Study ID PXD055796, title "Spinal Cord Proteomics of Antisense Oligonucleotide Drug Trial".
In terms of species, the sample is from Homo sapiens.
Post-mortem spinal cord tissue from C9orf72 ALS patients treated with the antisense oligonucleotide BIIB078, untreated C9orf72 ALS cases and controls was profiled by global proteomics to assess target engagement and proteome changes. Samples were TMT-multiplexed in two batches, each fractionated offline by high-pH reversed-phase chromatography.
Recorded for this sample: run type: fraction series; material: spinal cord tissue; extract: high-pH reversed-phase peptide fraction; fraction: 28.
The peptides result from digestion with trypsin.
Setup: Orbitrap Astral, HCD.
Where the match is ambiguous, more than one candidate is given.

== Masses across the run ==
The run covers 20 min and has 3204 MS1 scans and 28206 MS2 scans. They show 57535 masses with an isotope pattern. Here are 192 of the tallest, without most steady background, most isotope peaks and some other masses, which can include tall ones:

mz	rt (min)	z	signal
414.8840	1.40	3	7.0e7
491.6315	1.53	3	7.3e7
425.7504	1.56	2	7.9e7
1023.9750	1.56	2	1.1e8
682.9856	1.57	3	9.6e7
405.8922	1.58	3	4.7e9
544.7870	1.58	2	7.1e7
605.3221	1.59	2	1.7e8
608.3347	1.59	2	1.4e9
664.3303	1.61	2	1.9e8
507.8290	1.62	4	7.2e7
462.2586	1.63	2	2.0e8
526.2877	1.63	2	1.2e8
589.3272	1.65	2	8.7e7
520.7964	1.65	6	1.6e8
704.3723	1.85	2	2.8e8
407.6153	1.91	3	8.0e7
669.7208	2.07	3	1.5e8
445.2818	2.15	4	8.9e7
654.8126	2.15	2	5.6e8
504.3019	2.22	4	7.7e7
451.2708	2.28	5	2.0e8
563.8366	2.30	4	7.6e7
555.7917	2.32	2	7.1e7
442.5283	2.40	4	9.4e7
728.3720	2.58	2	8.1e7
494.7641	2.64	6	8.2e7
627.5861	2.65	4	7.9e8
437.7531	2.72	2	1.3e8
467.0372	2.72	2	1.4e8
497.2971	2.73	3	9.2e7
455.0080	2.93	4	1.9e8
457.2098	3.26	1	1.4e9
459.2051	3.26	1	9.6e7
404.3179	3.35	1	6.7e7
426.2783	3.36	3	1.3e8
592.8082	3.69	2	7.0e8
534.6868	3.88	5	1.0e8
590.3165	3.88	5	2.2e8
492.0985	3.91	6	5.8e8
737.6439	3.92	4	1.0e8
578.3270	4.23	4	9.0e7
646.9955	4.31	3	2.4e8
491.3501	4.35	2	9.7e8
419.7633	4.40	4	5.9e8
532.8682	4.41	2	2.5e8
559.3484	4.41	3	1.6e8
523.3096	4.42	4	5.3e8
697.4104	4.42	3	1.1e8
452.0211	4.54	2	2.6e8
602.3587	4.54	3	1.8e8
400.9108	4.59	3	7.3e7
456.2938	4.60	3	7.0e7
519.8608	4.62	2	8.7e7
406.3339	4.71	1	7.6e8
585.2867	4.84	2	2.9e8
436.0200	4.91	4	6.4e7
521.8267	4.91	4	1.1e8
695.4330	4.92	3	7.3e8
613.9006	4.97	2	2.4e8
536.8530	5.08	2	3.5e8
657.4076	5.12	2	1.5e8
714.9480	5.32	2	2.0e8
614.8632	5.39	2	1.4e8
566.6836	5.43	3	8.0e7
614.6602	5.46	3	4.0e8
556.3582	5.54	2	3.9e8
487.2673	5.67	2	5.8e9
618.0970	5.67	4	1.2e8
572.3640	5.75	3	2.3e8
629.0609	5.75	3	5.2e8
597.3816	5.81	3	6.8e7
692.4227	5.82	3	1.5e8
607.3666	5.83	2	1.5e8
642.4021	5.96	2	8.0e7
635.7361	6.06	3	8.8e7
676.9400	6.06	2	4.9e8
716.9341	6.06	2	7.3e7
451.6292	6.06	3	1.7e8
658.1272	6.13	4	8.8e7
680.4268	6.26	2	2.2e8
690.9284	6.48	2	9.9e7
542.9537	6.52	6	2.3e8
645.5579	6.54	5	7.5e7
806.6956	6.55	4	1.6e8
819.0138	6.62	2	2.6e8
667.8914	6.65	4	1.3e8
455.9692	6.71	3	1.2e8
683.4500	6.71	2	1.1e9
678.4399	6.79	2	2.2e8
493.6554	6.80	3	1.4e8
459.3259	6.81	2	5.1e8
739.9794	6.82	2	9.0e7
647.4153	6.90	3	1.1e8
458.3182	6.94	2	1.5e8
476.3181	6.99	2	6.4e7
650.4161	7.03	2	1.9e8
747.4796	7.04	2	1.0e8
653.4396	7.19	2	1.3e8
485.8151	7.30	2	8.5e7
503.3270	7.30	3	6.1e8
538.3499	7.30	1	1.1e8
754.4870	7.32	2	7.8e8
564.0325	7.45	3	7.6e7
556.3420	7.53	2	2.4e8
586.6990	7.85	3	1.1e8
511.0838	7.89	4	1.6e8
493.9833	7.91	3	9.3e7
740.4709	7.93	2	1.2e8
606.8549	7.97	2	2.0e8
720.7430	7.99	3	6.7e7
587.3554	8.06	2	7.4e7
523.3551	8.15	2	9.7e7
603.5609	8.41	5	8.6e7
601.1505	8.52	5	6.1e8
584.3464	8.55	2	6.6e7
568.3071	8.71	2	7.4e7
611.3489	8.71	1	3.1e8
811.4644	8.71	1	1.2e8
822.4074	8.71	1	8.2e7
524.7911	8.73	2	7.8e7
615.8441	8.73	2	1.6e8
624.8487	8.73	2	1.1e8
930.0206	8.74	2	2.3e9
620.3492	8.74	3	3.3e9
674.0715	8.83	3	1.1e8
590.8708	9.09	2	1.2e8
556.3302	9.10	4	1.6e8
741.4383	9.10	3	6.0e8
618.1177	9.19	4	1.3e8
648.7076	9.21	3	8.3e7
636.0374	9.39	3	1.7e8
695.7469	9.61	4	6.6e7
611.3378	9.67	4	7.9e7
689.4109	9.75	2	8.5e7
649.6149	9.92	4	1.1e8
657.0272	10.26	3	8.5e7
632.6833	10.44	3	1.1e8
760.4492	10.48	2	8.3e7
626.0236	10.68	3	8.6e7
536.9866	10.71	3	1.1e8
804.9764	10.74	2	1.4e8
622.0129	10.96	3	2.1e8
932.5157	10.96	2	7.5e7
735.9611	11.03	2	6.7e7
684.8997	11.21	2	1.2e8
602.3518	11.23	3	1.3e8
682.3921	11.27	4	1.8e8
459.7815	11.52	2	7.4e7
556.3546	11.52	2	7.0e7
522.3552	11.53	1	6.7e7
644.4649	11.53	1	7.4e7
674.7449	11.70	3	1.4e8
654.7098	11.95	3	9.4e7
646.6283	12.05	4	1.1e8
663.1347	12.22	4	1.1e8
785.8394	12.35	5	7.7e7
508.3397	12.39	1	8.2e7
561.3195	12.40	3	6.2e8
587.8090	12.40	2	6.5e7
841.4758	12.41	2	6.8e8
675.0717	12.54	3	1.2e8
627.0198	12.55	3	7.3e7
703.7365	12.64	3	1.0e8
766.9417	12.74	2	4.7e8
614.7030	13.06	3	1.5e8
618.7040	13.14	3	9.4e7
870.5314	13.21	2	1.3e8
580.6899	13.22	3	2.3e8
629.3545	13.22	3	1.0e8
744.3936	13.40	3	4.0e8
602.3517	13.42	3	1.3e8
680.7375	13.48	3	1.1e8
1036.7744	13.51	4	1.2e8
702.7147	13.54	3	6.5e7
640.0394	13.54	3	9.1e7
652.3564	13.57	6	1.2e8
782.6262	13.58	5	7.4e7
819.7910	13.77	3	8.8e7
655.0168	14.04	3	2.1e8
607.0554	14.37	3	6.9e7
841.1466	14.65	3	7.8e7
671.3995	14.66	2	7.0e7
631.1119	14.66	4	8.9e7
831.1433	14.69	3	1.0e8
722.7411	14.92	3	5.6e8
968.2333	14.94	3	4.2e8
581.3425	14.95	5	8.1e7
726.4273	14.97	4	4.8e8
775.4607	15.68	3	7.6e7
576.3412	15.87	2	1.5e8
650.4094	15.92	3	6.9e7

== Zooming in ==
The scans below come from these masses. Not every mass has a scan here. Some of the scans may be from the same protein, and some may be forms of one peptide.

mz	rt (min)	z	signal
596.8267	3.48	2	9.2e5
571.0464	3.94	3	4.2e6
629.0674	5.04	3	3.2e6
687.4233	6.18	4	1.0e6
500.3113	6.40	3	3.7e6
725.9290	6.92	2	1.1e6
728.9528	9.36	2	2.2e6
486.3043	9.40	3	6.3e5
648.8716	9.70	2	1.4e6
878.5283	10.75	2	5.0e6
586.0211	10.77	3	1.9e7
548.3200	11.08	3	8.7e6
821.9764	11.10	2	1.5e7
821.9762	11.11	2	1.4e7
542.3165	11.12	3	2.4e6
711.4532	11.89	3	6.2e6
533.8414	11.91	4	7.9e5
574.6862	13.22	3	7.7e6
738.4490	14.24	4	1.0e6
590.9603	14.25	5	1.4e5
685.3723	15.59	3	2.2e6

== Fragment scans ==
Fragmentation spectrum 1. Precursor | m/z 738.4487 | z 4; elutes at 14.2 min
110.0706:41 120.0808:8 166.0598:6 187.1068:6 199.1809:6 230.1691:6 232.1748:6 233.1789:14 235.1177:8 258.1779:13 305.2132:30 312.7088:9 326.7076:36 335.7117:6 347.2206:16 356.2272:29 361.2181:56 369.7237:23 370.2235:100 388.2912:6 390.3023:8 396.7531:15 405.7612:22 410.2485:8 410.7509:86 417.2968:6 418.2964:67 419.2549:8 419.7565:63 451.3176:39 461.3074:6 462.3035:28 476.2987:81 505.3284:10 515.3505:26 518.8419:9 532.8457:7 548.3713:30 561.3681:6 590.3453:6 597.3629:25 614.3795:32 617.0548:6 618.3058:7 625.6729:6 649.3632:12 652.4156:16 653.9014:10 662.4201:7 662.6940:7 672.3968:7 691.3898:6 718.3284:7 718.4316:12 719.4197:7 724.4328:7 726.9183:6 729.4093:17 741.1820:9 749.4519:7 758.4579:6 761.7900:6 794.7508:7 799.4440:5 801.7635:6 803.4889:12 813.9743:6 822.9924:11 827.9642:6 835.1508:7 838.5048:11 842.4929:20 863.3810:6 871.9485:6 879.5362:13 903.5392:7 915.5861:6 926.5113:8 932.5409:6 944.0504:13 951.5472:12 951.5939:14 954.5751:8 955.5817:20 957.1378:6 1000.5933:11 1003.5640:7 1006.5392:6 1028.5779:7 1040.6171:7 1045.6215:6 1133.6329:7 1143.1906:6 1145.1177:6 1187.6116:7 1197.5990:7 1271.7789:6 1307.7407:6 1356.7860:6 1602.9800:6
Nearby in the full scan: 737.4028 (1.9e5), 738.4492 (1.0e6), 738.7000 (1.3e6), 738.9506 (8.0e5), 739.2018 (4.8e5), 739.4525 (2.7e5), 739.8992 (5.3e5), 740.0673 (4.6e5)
Hits:
1) [TMTpro]-LPHSVLLEIQK[TMTpro]ELLDYK[TMTpro] 0.99
Protein: Phosphoserine aminotransferase (PSAT1, Q9Y617)
What each peak is: b4++ = 370.2235, b5-H2O++ = 410.7509, b6++ = 476.2987, b1+ = 418.2964, b5++ = 419.7565, b4-H2O++ = 361.2181, imm(H) = 110.0706, y1+ = 451.3176, b3++ = 326.7076, y2+ = 614.3795, cleaved tag = 305.2132, b2+ = 515.3505, b8++ = 597.3629, y4+ = 842.4929, y5+ = 955.5817, y3+ = 729.4093, b3+ = 652.4156, b6+ = 951.5939, y9++ = 879.5362, y10++ = 944.0504, int. EIQK[TMTpro] = 803.4889, y8++ = 822.9924, y11++ = 1000.5933, b5+ = 838.5048, b9++ = 653.9014, int. PH = 235.1177, a1+ = 390.3023, b7++ = 532.8457, y8-H2O++ = 813.9743, int. QK[TMTpro] = 561.3681, int. SV = 187.1068

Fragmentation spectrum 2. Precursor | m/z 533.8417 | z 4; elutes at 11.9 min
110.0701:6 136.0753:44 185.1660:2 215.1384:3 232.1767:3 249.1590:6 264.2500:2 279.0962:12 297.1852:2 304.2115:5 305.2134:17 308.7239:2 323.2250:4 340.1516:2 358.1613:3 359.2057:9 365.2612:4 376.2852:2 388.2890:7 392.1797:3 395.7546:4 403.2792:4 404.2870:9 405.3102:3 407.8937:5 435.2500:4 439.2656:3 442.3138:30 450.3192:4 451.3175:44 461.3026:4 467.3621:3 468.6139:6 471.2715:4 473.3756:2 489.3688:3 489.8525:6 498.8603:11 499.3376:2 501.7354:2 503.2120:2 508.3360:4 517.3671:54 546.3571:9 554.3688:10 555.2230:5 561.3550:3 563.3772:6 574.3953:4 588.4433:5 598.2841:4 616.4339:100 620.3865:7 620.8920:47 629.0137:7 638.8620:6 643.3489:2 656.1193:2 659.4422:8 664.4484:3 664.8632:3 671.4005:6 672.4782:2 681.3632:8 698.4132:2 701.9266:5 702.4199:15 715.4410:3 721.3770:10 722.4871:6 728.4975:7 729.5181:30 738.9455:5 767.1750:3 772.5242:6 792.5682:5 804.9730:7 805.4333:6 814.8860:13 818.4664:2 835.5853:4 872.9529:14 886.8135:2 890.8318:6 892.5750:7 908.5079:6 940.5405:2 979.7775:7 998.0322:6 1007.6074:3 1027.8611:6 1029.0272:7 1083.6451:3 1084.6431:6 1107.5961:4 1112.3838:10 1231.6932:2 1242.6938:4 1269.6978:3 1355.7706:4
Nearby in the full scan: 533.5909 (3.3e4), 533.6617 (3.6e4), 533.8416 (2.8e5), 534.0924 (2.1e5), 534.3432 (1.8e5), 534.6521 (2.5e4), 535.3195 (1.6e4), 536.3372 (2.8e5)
Hits:
1) [TMTpro]-VLVLYDEIK[TMTpro]K[TMTpro] 0.50
2) [TMTpro]-VLVLYDELK[TMTpro]K[TMTpro] 0.50
These differ only by I and L, which have the same mass.
Protein: ADP/ATP translocase 2 (SLC25A5, P05141) (or a close relative)
What each peak is for the first candidate: b3+ = 616.4339, b2+ = 517.3671, y5++ = 620.8920, y1+ = 451.3175, imm(Y) = 136.0753, b4+ = 729.5181, y2++ = 442.3138, cleaved tag = 305.2134, y6++ = 702.4199, int. YD = 279.0962, y3++ = 498.8603, y4-H2O++ = 554.3688, b1+ = 404.2870, b5+ = 892.5750, y4++ = 563.3772, y6+++ = 468.6139, a3+ = 588.4433, int. DEI = 358.1613, int. LYD = 392.1797, a2+ = 489.3688, b6+ = 1007.6074, int. DEI-H2O = 340.1516, a1+ = 376.2852

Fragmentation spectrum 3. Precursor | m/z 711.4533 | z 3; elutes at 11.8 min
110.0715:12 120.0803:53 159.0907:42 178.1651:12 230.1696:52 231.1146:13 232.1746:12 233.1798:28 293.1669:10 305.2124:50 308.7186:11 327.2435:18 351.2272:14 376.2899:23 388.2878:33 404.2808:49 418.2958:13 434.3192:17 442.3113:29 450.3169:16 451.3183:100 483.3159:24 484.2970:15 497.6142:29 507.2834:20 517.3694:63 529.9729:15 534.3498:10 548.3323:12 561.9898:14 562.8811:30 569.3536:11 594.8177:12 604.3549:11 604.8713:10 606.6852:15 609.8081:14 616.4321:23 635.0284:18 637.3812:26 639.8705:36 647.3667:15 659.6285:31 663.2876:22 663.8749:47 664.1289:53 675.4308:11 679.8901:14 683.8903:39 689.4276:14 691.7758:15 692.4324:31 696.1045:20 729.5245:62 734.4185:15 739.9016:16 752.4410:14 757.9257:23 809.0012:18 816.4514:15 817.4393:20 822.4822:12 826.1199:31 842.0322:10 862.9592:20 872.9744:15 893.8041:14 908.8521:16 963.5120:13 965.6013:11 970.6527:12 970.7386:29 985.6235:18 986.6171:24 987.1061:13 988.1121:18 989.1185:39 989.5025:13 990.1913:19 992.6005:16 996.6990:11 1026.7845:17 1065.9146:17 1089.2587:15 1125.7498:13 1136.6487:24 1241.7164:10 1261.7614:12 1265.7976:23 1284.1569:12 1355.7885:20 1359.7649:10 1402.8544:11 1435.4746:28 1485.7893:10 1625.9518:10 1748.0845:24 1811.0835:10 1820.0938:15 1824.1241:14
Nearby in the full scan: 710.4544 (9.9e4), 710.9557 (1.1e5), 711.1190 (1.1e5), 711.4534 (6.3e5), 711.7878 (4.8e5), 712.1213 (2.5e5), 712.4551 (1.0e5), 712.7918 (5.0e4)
Hits:
1) [TMTpro]-VLVLYDEIK[TMTpro]K[TMTpro] 0.50
2) [TMTpro]-VLVLYDELK[TMTpro]K[TMTpro] 0.50
These differ only by I and L, which have the same mass.
Protein: ADP/ATP translocase 2 (SLC25A5, P05141) (or a close relative)
What each peak is for the first candidate: y1+ = 451.3183, b2+ = 517.3694, b4+ = 729.5245, cleaved tag = 305.2124, b1+ = 404.2808, y2++ = 442.3113, b7+ = 1136.6487, b3+ = 616.4321, a1+ = 376.2899, y4+ = 1125.7498, y3+ = 996.6990

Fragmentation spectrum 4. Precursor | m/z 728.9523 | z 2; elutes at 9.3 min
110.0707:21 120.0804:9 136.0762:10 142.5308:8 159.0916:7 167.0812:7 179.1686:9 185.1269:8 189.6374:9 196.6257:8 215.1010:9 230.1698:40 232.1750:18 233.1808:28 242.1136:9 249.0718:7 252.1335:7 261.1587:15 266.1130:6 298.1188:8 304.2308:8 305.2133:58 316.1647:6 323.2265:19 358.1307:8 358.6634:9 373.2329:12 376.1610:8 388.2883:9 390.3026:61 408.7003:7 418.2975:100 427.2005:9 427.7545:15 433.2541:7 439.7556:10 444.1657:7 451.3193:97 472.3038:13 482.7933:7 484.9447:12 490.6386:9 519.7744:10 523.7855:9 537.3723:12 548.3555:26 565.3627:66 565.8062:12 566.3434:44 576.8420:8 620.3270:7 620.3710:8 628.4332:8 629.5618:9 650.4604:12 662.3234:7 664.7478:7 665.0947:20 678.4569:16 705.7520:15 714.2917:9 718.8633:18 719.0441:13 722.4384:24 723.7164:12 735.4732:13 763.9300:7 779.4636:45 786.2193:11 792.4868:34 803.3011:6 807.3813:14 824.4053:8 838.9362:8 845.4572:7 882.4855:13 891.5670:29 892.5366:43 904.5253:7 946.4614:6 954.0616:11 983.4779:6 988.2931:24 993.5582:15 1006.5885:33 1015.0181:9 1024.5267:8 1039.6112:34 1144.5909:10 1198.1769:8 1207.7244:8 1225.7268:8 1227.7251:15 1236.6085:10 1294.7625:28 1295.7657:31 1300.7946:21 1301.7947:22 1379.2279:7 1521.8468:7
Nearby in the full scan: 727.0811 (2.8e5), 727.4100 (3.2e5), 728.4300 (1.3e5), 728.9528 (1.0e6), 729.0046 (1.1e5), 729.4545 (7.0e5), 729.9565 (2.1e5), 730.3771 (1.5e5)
Hits:
1) [TMTpro]-IFLGGVDK[TMTpro] 0.99
Protein: ADP/ATP translocase 2 (SLC25A5, P05141) (or a close relative)
What each peak is: b1+ = 418.2975, y1+ = 451.3193, b2+ = 565.3627, a1+ = 390.3026, cleaved tag = 305.2133, y5+ = 779.4636, y2+ = 566.3434, y6+ = 892.5366, y7+ = 1039.6112, b5+ = 792.4868, b7+ = 1006.5885, b6+ = 891.5670, y4+ = 722.4384, b3+ = 678.4569, int. FL = 261.1587, b4+ = 735.4732, a3+ = 650.4604, a2+ = 537.3723, imm(F) = 120.0804, int. VD = 215.1010

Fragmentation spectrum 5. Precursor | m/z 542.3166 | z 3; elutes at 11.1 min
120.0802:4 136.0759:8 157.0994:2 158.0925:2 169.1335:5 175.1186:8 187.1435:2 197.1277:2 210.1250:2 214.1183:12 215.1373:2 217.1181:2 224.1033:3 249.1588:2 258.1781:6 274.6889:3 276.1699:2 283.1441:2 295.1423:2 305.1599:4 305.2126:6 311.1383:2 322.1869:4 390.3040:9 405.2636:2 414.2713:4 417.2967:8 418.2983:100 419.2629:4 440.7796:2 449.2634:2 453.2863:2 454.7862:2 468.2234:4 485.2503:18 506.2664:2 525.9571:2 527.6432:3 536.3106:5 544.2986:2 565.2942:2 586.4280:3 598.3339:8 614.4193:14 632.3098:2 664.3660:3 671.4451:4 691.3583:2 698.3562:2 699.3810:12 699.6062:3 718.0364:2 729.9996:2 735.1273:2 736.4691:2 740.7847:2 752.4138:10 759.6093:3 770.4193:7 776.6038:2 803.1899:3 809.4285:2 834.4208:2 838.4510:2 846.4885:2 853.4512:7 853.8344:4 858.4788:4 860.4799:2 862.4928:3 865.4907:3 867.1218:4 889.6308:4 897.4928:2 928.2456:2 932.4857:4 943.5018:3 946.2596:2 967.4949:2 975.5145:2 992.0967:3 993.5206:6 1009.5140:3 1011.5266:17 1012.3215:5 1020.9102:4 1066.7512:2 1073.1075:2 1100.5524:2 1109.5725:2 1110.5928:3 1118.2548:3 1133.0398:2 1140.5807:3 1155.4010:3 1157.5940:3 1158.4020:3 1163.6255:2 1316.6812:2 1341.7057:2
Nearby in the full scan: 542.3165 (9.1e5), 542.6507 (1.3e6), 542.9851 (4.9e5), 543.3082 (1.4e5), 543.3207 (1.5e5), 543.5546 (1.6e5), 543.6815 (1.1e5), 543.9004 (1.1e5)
Hits:
1) [TMTpro]-LPVGT[Dehydrated]TATLYFR 0.50
2) [TMTpro]-LPVGTT[Dehydrated]ATLYFR 0.40
The doubt is over which residue is modified.
Protein: Very-long-chain enoyl-CoA reductase (TECR, Q9NZ01)
What each peak is for the first candidate: b1+ = 418.2983, y3+ = 485.2503, y9+ = 1011.5266, b3+ = 614.4193, y5+ = 699.3810, y6-H2O+ = 752.4138, a1+ = 390.3040, y1+ = 175.1186, y4+ = 598.3339, imm(Y) = 136.0759, y6+ = 770.4193, y7-H2O+ = 853.4512, y9-H2O+ = 993.5206, cleaved tag = 305.2126, int. PV-CO = 169.1335, precursor-H2O+++ = 536.3106, b4+ = 671.4451, y2-NH3+ = 305.1599, y3-NH3+ = 468.2234, imm(F) = 120.0802, y2+ = 322.1869, a3+ = 586.4280, y10+ = 1110.5928, int. PV = 197.1277, int. TL-CO = 187.1435, int. TL = 215.1373, y9++ = 506.2664, int. YF-CO = 283.1441, y1-NH3+ = 158.0925, int. YF = 311.1383, b5-H2O+ = 736.4691

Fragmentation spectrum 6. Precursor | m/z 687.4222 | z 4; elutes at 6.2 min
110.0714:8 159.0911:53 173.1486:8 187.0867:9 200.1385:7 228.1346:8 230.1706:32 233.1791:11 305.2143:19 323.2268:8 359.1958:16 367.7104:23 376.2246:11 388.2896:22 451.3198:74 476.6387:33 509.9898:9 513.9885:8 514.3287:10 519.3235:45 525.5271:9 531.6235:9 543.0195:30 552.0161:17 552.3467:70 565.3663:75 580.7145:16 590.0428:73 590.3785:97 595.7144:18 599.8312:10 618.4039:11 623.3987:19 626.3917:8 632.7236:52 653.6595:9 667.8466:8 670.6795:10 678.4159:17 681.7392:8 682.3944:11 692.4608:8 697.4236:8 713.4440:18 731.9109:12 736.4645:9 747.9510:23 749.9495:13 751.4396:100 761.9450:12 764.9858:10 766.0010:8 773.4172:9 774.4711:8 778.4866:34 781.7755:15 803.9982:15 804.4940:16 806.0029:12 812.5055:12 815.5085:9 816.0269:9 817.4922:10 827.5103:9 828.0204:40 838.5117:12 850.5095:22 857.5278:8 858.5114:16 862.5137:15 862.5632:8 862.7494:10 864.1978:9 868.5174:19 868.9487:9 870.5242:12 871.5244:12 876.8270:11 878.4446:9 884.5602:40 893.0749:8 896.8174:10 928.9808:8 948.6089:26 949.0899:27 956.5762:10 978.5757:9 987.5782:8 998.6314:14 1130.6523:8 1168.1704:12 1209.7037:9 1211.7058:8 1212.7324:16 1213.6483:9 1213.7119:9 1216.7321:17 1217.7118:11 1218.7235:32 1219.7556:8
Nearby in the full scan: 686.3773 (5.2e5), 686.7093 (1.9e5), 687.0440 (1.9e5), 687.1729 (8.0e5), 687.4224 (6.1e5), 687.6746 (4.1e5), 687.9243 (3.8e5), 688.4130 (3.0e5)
Hits:
1) [TMTpro]-K[TMTpro]K[TMTpro]EEQVIQVWNK[TMTpro] with an M+1 precursor 0.95
Protein: Protein PRRC2C (PRRC2C, Q9Y520)
What each peak is: y3+ = 751.4396, b7+++ M+1 = 590.3785, y2+ = 565.3663, y1+ = 451.3198, b7+++ = 590.0428, b6+++ = 552.3467, imm(W) = 159.0911, b8+++ = 632.7236, b5+++ = 519.3235, b6++ = 828.0204, b7++ = 884.5602, b5++ = 778.4866, b4+++ = 476.6387, y3-NH3++ = 367.7104, y4+ = 850.5095, cleaved tag = 305.2143, y3++ = 376.2246, y5+ = 978.5757, int. QV = 228.1346, int. QV-CO = 200.1385

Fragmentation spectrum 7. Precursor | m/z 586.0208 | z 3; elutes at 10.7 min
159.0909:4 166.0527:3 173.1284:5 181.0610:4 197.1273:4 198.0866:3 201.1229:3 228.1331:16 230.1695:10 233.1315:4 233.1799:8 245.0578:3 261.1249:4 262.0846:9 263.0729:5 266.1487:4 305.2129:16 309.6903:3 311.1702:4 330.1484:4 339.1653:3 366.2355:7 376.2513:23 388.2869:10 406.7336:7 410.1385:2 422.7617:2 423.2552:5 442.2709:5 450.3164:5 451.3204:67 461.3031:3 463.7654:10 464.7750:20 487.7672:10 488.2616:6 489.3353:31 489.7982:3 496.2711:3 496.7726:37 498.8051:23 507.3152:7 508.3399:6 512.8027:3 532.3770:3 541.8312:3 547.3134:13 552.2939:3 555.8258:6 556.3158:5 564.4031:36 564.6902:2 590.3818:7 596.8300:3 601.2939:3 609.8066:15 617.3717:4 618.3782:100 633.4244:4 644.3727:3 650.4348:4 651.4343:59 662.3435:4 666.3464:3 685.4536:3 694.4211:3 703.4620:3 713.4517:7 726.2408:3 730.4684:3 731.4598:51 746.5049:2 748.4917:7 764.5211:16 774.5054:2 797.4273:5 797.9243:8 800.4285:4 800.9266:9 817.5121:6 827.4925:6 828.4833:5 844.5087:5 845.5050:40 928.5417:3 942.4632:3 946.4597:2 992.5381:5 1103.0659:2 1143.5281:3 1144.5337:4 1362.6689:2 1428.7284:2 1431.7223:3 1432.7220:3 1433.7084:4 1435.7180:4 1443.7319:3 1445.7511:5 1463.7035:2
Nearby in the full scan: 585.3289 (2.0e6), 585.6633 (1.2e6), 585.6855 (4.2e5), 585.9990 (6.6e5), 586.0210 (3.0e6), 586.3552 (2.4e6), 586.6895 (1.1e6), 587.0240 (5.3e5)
Hits:
1) [TMTpro]-ALELNM[Oxidation]LSLK[TMTpro] 0.99
Protein: Phosphoserine aminotransferase (PSAT1, Q9Y617)
What each peak is: b3+ = 618.3782, y1+ = 451.3204, y3+ = 651.4343, b4+ = 731.4598, b5+ = 845.5050, y2+ = 564.4031, b2+ = 489.3353, b1+ = 376.2513, y4+ = 764.5211, int. LN = 228.1331, cleaved tag = 305.2129, int. NM[Oxidation] = 262.0846, a3+ = 590.3818, b4-H2O+ = 713.4517, b5-H2O+ = 827.4925, a5+ = 817.5121, b5-NH3+ = 828.4833, b6+ = 992.5381, int. LS-CO = 173.1284, y3-H2O+ = 633.4244, int. M[Oxidation]L = 261.1249, int. M[Oxidation]L-CO = 233.1315, b6-CH4SO+ = 928.5417, int. LS = 201.1229, a4+ = 703.4620, precursor-CH4SO+++ = 564.6902, y4-H2O+ = 746.5049

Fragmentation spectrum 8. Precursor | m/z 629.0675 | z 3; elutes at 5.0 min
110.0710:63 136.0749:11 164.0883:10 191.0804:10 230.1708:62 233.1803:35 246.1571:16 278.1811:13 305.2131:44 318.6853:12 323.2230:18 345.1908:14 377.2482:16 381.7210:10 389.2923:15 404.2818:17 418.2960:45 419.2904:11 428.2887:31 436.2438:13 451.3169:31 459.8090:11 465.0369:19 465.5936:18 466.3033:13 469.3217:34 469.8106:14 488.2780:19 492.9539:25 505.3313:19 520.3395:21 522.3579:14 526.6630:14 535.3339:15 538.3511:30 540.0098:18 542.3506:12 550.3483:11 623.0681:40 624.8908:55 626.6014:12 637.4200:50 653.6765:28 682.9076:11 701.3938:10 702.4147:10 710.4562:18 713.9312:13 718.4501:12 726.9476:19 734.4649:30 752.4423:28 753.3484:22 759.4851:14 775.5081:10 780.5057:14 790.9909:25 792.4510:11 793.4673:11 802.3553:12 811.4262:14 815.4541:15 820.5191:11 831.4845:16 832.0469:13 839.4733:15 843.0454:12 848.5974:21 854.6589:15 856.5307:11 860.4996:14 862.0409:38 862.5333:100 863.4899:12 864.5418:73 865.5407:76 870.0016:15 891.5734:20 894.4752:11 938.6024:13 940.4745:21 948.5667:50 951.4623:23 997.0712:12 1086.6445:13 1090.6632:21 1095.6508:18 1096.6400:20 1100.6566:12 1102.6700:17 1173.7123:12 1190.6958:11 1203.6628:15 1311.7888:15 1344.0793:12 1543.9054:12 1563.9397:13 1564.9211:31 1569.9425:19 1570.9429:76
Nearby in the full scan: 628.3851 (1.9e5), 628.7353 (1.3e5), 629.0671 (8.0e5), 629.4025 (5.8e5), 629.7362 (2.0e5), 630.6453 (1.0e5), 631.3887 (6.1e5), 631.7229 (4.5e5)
Hits:
1) [TMTpro]-LSK[TMTpro]PVDVSK[TMTpro] 0.99
Protein: Phosphoserine aminotransferase (PSAT1, Q9Y617)
What each peak is: b6++ = 624.8908, y6+ = 948.5667, y3+ = 637.4200, b1+ = 418.2960, cleaved tag = 305.2131, precursor-H2O+++ = 623.0681, b3++ = 469.3217, y1+ = 451.3169, y2+ = 538.3511, y8++ = 734.4649, y4+ = 752.4423, y2-H2O+ = 520.3395, b2+ = 505.3313

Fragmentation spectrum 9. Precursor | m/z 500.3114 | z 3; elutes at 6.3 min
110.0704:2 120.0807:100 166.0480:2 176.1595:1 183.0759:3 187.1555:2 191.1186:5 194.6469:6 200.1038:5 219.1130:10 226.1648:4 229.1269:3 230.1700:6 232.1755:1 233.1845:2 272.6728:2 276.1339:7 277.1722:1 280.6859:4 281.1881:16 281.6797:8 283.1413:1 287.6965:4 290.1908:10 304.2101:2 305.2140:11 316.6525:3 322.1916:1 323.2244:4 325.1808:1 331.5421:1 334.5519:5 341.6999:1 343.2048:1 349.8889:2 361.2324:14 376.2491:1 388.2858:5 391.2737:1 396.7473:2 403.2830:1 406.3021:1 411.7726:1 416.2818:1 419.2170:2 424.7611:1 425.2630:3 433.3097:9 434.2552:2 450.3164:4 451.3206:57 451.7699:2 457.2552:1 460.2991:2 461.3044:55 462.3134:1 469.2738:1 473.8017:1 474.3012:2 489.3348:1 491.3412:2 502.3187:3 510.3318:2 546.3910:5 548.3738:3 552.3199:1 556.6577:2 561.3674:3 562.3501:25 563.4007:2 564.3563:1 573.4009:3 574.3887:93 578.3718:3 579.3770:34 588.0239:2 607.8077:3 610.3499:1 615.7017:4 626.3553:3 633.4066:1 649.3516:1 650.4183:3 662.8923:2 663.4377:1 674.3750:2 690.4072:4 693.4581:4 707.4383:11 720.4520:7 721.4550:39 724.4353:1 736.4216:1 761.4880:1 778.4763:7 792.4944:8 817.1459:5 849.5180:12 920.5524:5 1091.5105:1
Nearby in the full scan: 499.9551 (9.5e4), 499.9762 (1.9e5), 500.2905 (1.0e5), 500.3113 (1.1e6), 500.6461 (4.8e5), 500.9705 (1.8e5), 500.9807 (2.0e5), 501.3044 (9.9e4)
Hits:
1) [TMTpro]-GVIFAGAQK[TMTpro] 0.99
Protein: Phosphoserine aminotransferase (PSAT1, Q9Y617)
What each peak is: imm(F) = 120.0807, b3+ = 574.3887, y1+ = 451.3206, b2+ = 461.3044, b4+ = 721.4550, y2+ = 579.3770, y2-NH3+ = 562.3501, b6+ = 849.5180, y4+ = 707.4383, cleaved tag = 305.2140, int. FA = 219.1130, y2++ = 290.1908, a2+ = 433.3097, y2-NH3++ = 281.6797, b5+ = 792.4944, int. FAG = 276.1339, y5+ = 778.4763, a3+ = 546.3910, int. FA-CO = 191.1186, b7+ = 920.5524, int. AQ = 200.1038, y1++ = 226.1648, y4-NH3+ = 690.4072, a4+ = 693.4581, y3+ = 650.4183, y2-H2O+ = 561.3674

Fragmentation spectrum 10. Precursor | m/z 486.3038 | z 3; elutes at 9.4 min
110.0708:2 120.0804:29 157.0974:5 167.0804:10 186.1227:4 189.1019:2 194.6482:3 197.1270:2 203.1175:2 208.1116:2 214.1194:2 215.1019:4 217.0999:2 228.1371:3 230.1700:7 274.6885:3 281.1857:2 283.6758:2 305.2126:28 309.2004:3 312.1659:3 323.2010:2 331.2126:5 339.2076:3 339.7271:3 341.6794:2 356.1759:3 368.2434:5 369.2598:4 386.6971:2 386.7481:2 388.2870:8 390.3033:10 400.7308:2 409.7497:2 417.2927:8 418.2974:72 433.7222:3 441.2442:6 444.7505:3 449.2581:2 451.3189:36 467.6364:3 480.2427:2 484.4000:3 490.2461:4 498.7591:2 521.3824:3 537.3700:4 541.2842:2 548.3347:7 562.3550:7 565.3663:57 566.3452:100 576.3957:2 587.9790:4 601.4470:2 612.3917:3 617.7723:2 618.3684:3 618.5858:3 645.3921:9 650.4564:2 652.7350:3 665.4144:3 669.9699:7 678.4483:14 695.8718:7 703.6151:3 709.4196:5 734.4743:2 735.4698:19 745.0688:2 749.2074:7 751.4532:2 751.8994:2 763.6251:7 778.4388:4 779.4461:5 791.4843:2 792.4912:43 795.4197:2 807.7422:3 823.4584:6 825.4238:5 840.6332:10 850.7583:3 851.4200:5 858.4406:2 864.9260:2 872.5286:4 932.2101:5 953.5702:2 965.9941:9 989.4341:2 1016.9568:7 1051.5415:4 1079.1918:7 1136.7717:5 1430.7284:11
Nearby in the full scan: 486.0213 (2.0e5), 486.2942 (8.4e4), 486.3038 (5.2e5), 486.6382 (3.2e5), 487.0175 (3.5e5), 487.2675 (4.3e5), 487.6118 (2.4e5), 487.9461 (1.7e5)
Same neutral mass as scan 4, at another charge and at about the same time. The peaks in common include scan 4's b1+, b2+, b3+, b4+, b5+, y1+ and y2+.
Hits:
1) [TMTpro]-IFLGGVDK[TMTpro] 0.99
Protein: ADP/ATP translocase 2 (SLC25A5, P05141) (or a close relative)
What each peak is: y2+ = 566.3452, b1+ = 418.2974, b2+ = 565.3663, b5+ = 792.4912, y1+ = 451.3189, imm(F) = 120.0804, cleaved tag = 305.2126, b4+ = 735.4698, b3+ = 678.4483, a1+ = 390.3033, y2-H2O+ = 548.3347, int. GV = 157.0974, a2+ = 537.3700, int. VD = 215.1019, y3+ = 665.4144, a3+ = 650.4564, y2++ = 283.6758, int. GGV = 214.1194

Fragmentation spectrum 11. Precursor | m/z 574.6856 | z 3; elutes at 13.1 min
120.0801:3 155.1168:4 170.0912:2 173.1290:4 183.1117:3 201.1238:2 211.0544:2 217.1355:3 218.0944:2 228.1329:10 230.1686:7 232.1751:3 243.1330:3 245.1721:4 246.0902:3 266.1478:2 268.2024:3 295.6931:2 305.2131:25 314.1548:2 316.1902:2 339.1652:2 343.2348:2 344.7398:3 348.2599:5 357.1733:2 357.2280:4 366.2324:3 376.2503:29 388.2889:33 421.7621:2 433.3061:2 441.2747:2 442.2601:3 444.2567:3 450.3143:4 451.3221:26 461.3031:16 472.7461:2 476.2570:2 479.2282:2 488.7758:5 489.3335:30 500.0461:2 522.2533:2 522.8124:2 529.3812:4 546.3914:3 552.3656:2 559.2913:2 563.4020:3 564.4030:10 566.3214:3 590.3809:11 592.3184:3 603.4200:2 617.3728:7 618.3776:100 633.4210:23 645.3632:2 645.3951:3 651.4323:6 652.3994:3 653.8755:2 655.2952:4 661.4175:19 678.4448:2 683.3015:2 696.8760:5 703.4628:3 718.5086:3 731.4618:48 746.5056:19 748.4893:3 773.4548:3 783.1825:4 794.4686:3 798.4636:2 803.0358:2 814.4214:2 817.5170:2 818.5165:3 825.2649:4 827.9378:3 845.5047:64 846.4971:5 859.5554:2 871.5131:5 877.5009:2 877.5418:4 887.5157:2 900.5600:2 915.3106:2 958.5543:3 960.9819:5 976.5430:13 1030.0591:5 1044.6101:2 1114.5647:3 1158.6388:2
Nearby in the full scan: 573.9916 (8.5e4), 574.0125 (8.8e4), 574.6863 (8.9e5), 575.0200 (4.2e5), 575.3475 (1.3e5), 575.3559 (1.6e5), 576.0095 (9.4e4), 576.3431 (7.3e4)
Compared with scan 7, the neutral mass is about 34.01 Da lighter. Recurring here: scan 7's b1+, b2+, b3+, b4+, b5+, y1+ and y2+.
Hits:
1) [TMTpro]-ALELNMLS[Dehydrated]LK[TMTpro] 0.85
Protein: Phosphoserine aminotransferase (PSAT1, Q9Y617)
What each peak is: b3+ = 618.3776, b5+ = 845.5047, b4+ = 731.4618, b2+ = 489.3335, b1+ = 376.2503, y1+ = 451.3221, cleaved tag = 305.2131, y3+ = 633.4210, y4+ = 746.5056, b6+ = 976.5430, a3+ = 590.3809, y2+ = 564.4030, int. LN = 228.1329, a1+ = 348.2599, int. LS[Dehydrated]-CO = 155.1168, y5+ = 877.5418, y2-H2O+ = 546.3914, int. LS[Dehydrated] = 183.1117, int. NM = 246.0902, a4+ = 703.4628, int. LE = 243.1330, int. ELN = 357.1733, int. ELN-H2O = 339.1652, int. MLS[Dehydrated] = 314.1548, int. NM-CO = 218.0944, b8+ = 1158.6388, y1-H2O+ = 433.3061

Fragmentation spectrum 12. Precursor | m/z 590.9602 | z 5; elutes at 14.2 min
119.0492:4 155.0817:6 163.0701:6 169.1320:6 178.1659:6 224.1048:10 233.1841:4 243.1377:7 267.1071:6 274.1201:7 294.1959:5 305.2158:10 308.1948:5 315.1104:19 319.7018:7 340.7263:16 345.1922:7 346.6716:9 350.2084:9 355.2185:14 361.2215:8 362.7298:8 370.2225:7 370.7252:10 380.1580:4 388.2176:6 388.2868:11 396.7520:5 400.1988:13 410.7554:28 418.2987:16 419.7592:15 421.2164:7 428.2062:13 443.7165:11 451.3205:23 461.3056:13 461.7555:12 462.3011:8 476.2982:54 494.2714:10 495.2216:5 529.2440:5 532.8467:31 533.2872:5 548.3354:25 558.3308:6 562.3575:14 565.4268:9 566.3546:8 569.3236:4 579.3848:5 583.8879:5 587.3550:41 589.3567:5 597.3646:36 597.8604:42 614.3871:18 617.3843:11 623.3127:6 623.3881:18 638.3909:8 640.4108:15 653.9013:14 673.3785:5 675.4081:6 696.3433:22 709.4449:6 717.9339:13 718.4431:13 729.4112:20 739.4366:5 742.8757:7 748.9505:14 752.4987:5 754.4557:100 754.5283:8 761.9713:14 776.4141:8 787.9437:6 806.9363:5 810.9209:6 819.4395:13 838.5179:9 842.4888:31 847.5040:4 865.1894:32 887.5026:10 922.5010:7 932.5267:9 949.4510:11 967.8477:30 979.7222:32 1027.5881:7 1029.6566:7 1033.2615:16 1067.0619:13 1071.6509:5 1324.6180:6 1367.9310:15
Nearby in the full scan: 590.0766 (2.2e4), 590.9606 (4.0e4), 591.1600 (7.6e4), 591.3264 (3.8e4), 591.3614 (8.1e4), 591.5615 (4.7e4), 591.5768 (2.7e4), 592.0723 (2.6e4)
The same neutral mass as scan 1, in a different charge state and at about the same time. Shared peaks include that scan's b6++, b7++, b8++, b9++, y1+, y2+, y3+ and y4+.
Hits:
1) [TMTpro]-LPHSVLLEIQK[TMTpro]ELLDYK[TMTpro] 0.99
Protein: Phosphoserine aminotransferase (PSAT1, Q9Y617)
What each peak is: b6++ = 476.2982, precursor-H2O^5 = 587.3550, b8++ = 597.3646, b7++ = 532.8467, y4+ = 842.4888, b5-H2O++ = 410.7554, y1+ = 451.3205, y3+ = 729.4112, y2+ = 614.3871, b1+ = 418.2987, b5++ = 419.7592, b9++ = 653.9013, b10++ = 717.9339, cleaved tag = 305.2158, b5+ = 838.5179, b4-H2O++ = 361.2215, int. PHSV = 421.2164, b4++ = 370.2225, b4+ = 739.4366

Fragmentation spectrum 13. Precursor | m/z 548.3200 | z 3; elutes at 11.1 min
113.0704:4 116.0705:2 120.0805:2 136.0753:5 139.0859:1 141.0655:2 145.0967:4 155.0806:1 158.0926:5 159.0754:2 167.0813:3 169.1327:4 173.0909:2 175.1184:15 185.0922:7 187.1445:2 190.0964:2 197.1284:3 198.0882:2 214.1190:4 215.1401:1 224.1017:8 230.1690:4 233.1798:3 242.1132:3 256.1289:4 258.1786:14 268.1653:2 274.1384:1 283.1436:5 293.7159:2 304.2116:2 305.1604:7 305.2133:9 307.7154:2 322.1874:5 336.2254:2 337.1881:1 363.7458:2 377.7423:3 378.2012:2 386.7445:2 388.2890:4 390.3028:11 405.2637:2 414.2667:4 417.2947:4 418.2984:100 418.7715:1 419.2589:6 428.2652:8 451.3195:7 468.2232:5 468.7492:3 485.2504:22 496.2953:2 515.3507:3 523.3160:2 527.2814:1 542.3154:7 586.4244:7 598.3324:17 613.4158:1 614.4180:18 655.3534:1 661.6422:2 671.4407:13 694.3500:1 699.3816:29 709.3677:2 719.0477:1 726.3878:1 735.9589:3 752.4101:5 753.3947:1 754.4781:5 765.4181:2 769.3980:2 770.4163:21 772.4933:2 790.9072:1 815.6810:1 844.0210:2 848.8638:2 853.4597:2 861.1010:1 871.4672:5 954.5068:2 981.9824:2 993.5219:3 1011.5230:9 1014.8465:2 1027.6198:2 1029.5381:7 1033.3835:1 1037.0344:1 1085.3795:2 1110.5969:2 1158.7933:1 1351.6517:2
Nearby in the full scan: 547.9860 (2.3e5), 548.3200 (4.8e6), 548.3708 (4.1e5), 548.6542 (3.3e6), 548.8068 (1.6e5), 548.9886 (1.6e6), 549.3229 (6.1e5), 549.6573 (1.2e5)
Hits:
1) [TMTpro]-LPVGTTATLYFR 0.99
Protein: Very-long-chain enoyl-CoA reductase (TECR, Q9NZ01)
What each peak is: b1+ = 418.2984, y5+ = 699.3816, y3+ = 485.2504, y6+ = 770.4163, b3+ = 614.4180, y4+ = 598.3324, y1+ = 175.1184, b4+ = 671.4407, a1+ = 390.3028, cleaved tag = 305.2133, y9-H2O+ = 1011.5230, y2-NH3+ = 305.1604, precursor-H2O+++ = 542.3154, y9+ = 1029.5381, a3+ = 586.4244, y2+ = 322.1874, b5-H2O+ = 754.4781, imm(Y) = 136.0753, y3-NH3+ = 468.2232, y7+ = 871.4672, y1-NH3+ = 158.0926, y6-H2O+ = 752.4101, int. TTA-H2O = 256.1289, int. PV-CO = 169.1327, int. TA-CO = 145.0967, int. PV = 197.1284, b2+ = 515.3507, int. TA = 173.0909, int. TL-CO = 187.1445, imm(F) = 120.0805, y7-H2O+ = 853.4597, y8-H2O+ = 954.5068, b5+ = 772.4933, int. TLY = 378.2012, int. GT = 159.0754, y10-H2O+ = 1110.5969, int. GT-H2O = 141.0655, int. TA-H2O = 155.0806, int. PVGTTA = 527.2814, y6-NH3+ = 753.3947, int. TTA = 274.1384, int. TL = 215.1401

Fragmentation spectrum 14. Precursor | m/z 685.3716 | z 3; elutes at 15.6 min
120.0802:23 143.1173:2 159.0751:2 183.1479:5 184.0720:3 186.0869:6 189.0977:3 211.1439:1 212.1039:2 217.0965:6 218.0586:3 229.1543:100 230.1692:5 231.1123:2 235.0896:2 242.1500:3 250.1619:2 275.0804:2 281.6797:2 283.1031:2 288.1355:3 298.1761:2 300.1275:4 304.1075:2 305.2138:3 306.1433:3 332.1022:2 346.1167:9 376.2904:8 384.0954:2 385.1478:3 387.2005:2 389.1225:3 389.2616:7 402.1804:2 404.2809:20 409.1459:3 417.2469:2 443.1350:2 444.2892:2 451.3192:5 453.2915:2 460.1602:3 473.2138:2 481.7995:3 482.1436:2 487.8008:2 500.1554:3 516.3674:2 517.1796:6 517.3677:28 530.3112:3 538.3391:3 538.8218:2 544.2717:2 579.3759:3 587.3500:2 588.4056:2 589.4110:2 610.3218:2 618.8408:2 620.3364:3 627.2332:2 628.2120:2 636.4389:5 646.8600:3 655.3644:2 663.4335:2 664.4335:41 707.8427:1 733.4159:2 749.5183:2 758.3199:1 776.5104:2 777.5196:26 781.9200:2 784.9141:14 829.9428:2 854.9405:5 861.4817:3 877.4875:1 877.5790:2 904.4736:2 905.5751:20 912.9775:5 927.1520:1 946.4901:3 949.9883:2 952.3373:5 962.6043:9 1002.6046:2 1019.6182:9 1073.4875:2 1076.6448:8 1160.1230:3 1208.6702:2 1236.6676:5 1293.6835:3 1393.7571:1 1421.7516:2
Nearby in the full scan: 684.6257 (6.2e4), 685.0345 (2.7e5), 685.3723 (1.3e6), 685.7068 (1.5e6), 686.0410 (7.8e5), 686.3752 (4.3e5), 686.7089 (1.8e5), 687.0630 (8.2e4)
Hits:
1) [TMTpro]-VIFLQGGGC[Carbamidomethyl]GQFSAVPL 0.99
Protein: Phosphoserine aminotransferase (PSAT1, Q9Y617)
What each peak is: y2+ = 229.1543, b3+ = 664.4335, b2+ = 517.3677, b4+ = 777.5196, imm(F) = 120.0802, b5+ = 905.5751, b1+ = 404.2809, int. C[Carbamidomethyl]GQ = 346.1167, b7+ = 1019.6182, b6+ = 962.6043, b8+ = 1076.6448, a1+ = 376.2904, int. QG = 186.0869, b9+ = 1236.6676, a3+ = 636.4389, int. QGGG = 300.1275, int. LQ = 242.1500, int. FSA-H2O = 288.1355, int. FSA = 306.1433, int. GC[Carbamidomethyl] = 218.0586, b10+ = 1293.6835, cleaved tag = 305.2138, b7-NH3+ = 1002.6046, b11+ = 1421.7516, int. GGC[Carbamidomethyl] = 275.0804, a5+ = 877.5790, int. SA = 159.0751, a4+ = 749.5183, a9+ = 1208.6702, int. GGGC[Carbamidomethyl] = 332.1022, a11+ = 1393.7571, y2-H2O+ = 211.1439

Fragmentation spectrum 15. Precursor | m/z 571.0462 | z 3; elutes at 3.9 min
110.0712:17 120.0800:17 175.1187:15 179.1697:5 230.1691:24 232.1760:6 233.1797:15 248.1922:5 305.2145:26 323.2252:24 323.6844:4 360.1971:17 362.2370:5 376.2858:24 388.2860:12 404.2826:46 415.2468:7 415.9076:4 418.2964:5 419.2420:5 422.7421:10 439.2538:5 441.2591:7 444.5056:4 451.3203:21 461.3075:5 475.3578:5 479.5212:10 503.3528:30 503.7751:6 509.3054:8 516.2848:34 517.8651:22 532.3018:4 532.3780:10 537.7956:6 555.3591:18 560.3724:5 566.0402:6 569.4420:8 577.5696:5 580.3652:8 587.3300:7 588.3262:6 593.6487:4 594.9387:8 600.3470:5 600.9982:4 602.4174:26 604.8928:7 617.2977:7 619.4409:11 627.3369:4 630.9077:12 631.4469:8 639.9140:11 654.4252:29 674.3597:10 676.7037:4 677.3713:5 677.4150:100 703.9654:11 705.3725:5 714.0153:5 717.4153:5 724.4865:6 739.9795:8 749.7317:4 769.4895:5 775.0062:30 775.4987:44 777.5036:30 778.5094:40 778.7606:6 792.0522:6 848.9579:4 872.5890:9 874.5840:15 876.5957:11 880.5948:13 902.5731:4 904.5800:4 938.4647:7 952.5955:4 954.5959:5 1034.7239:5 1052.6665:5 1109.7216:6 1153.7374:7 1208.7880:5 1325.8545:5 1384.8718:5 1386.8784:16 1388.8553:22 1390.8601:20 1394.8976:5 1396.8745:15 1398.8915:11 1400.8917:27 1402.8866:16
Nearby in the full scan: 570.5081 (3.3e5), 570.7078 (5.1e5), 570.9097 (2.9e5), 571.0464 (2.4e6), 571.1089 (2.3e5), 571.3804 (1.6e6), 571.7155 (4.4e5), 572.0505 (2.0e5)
Hits:
1) [TMTpro]-VVVK[TMTpro]PEK[TMTpro] 0.99
Protein: Protein PRRC2C (PRRC2C, Q9Y520)
What each peak is: y3+ = 677.4150, b1+ = 404.2826, b2+ = 503.3528, y6++ = 654.4252, b3+ = 602.4174, cleaved tag = 305.2145, a1+ = 376.2858, b4++ = 517.8651, y1+ = 451.3203, y4++ = 555.3591, b6++ = 630.9077, y2+ = 580.3652, int. VVK[TMTpro] = 631.4469, y5++ = 604.8928, y4+ = 1109.7216, b4+ = 1034.7239, y5+ = 1208.7880, a2+ = 475.3578

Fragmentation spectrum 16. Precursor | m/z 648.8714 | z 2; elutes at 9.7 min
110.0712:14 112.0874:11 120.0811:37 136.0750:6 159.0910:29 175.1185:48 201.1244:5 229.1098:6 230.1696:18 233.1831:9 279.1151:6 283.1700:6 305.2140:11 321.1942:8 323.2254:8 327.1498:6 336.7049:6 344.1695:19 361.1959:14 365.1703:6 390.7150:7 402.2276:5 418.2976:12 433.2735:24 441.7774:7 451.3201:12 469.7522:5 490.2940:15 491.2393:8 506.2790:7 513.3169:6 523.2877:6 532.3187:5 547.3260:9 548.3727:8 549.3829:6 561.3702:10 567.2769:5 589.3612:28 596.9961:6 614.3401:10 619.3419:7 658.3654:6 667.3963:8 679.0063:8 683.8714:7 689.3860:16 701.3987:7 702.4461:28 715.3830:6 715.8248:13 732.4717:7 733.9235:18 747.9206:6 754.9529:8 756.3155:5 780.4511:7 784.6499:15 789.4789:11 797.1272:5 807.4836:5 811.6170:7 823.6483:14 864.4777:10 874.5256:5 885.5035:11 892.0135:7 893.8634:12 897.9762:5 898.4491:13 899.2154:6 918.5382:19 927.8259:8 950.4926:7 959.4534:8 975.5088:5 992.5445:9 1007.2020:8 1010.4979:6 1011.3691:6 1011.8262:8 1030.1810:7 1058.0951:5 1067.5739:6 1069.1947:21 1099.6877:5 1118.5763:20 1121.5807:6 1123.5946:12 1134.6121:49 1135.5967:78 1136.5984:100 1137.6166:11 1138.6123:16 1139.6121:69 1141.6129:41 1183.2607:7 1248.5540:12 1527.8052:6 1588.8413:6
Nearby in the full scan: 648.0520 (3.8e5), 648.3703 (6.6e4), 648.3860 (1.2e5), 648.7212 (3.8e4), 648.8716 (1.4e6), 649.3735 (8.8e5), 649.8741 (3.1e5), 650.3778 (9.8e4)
Hits:
1) [TMTpro]-QGVLSFWR 0.99
Protein: ADP/ATP translocase 2 (SLC25A5, P05141) (or a close relative)
What each peak is: y1+ = 175.1185, imm(F) = 120.0811, imm(W) = 159.0910, b3+ = 589.3612, b4+ = 702.4461, b1+ = 433.2735, b6-H2O+ = 918.5382, y2-NH3+ = 344.1695, b2+ = 490.2940, y2+ = 361.1959, b5+ = 789.4789, imm(R-NH3) = 112.0874, cleaved tag = 305.2140, a3+ = 561.3702, y7+ = 864.4777, y3-NH3+ = 491.2393

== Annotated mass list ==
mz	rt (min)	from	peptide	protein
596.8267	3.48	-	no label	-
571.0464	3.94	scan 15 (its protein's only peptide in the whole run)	[TMTpro]-VVVK[TMTpro]PEK[TMTpro]	PRRC2C (rests on one peptide)
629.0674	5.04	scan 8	[TMTpro]-LSK[TMTpro]PVDVSK[TMTpro]	PSAT1
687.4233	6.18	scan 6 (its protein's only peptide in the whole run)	[TMTpro]-K[TMTpro]K[TMTpro]EEQVIQVWNK[TMTpro] with an M+1 precursor	PRRC2C (rests on one peptide)
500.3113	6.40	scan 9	[TMTpro]-GVIFAGAQK[TMTpro]	PSAT1
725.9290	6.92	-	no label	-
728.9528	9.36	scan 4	[TMTpro]-IFLGGVDK[TMTpro]	SLC25A5 (or a close relative)
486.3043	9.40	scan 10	[TMTpro]-IFLGGVDK[TMTpro]	SLC25A5 (or a close relative)
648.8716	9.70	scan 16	[TMTpro]-QGVLSFWR	SLC25A5 (or a close relative)
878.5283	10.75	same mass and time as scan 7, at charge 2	[TMTpro]-ALELNM[Oxidation]LSLK[TMTpro]	PSAT1
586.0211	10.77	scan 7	[TMTpro]-ALELNM[Oxidation]LSLK[TMTpro]	PSAT1
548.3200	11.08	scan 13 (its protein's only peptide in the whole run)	[TMTpro]-LPVGTTATLYFR	TECR (rests on one peptide)
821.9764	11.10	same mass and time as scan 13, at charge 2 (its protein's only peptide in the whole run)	[TMTpro]-LPVGTTATLYFR	TECR (rests on one peptide)
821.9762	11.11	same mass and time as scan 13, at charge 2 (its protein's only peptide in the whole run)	[TMTpro]-LPVGTTATLYFR	TECR (rests on one peptide)
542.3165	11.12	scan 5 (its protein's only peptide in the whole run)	[TMTpro]-LPVGT[Dehydrated]TATLYFR (site uncertain)	TECR (rests on one peptide)
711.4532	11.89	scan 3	[TMTpro]-VLVLYDEIK[TMTpro]K[TMTpro] (I or L uncertain)	SLC25A5 (or a close relative)
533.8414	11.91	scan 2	[TMTpro]-VLVLYDEIK[TMTpro]K[TMTpro] (I or L uncertain)	SLC25A5 (or a close relative)
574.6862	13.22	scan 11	[TMTpro]-ALELNMLS[Dehydrated]LK[TMTpro]	PSAT1
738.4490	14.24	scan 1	[TMTpro]-LPHSVLLEIQK[TMTpro]ELLDYK[TMTpro]	PSAT1
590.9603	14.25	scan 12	[TMTpro]-LPHSVLLEIQK[TMTpro]ELLDYK[TMTpro]	PSAT1
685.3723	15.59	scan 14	[TMTpro]-VIFLQGGGC[Carbamidomethyl]GQFSAVPL	PSAT1

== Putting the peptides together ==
- Scans 1, 7, 8, 9, 11, 12 and 14: 5 peptides of Phosphoserine aminotransferase (PSAT1, Q9Y617). These scans cover residues 17-33, 72-88, 182-190, 192-200 and 324-333 of its 370 residues.
- Scans 2, 3, 4, 10 and 16: 3 peptides of ADP/ATP translocase 2 (SLC25A5, P05141). These scans cover residues 65-72, 98-105 and 287-296 of its 298 residues. Each could also come from a close relative.
- Scans 6 and 15: 2 peptides of Protein PRRC2C (PRRC2C, Q9Y520). These scans cover residues 1046-1052 and 1700-1711 of its 2896 residues.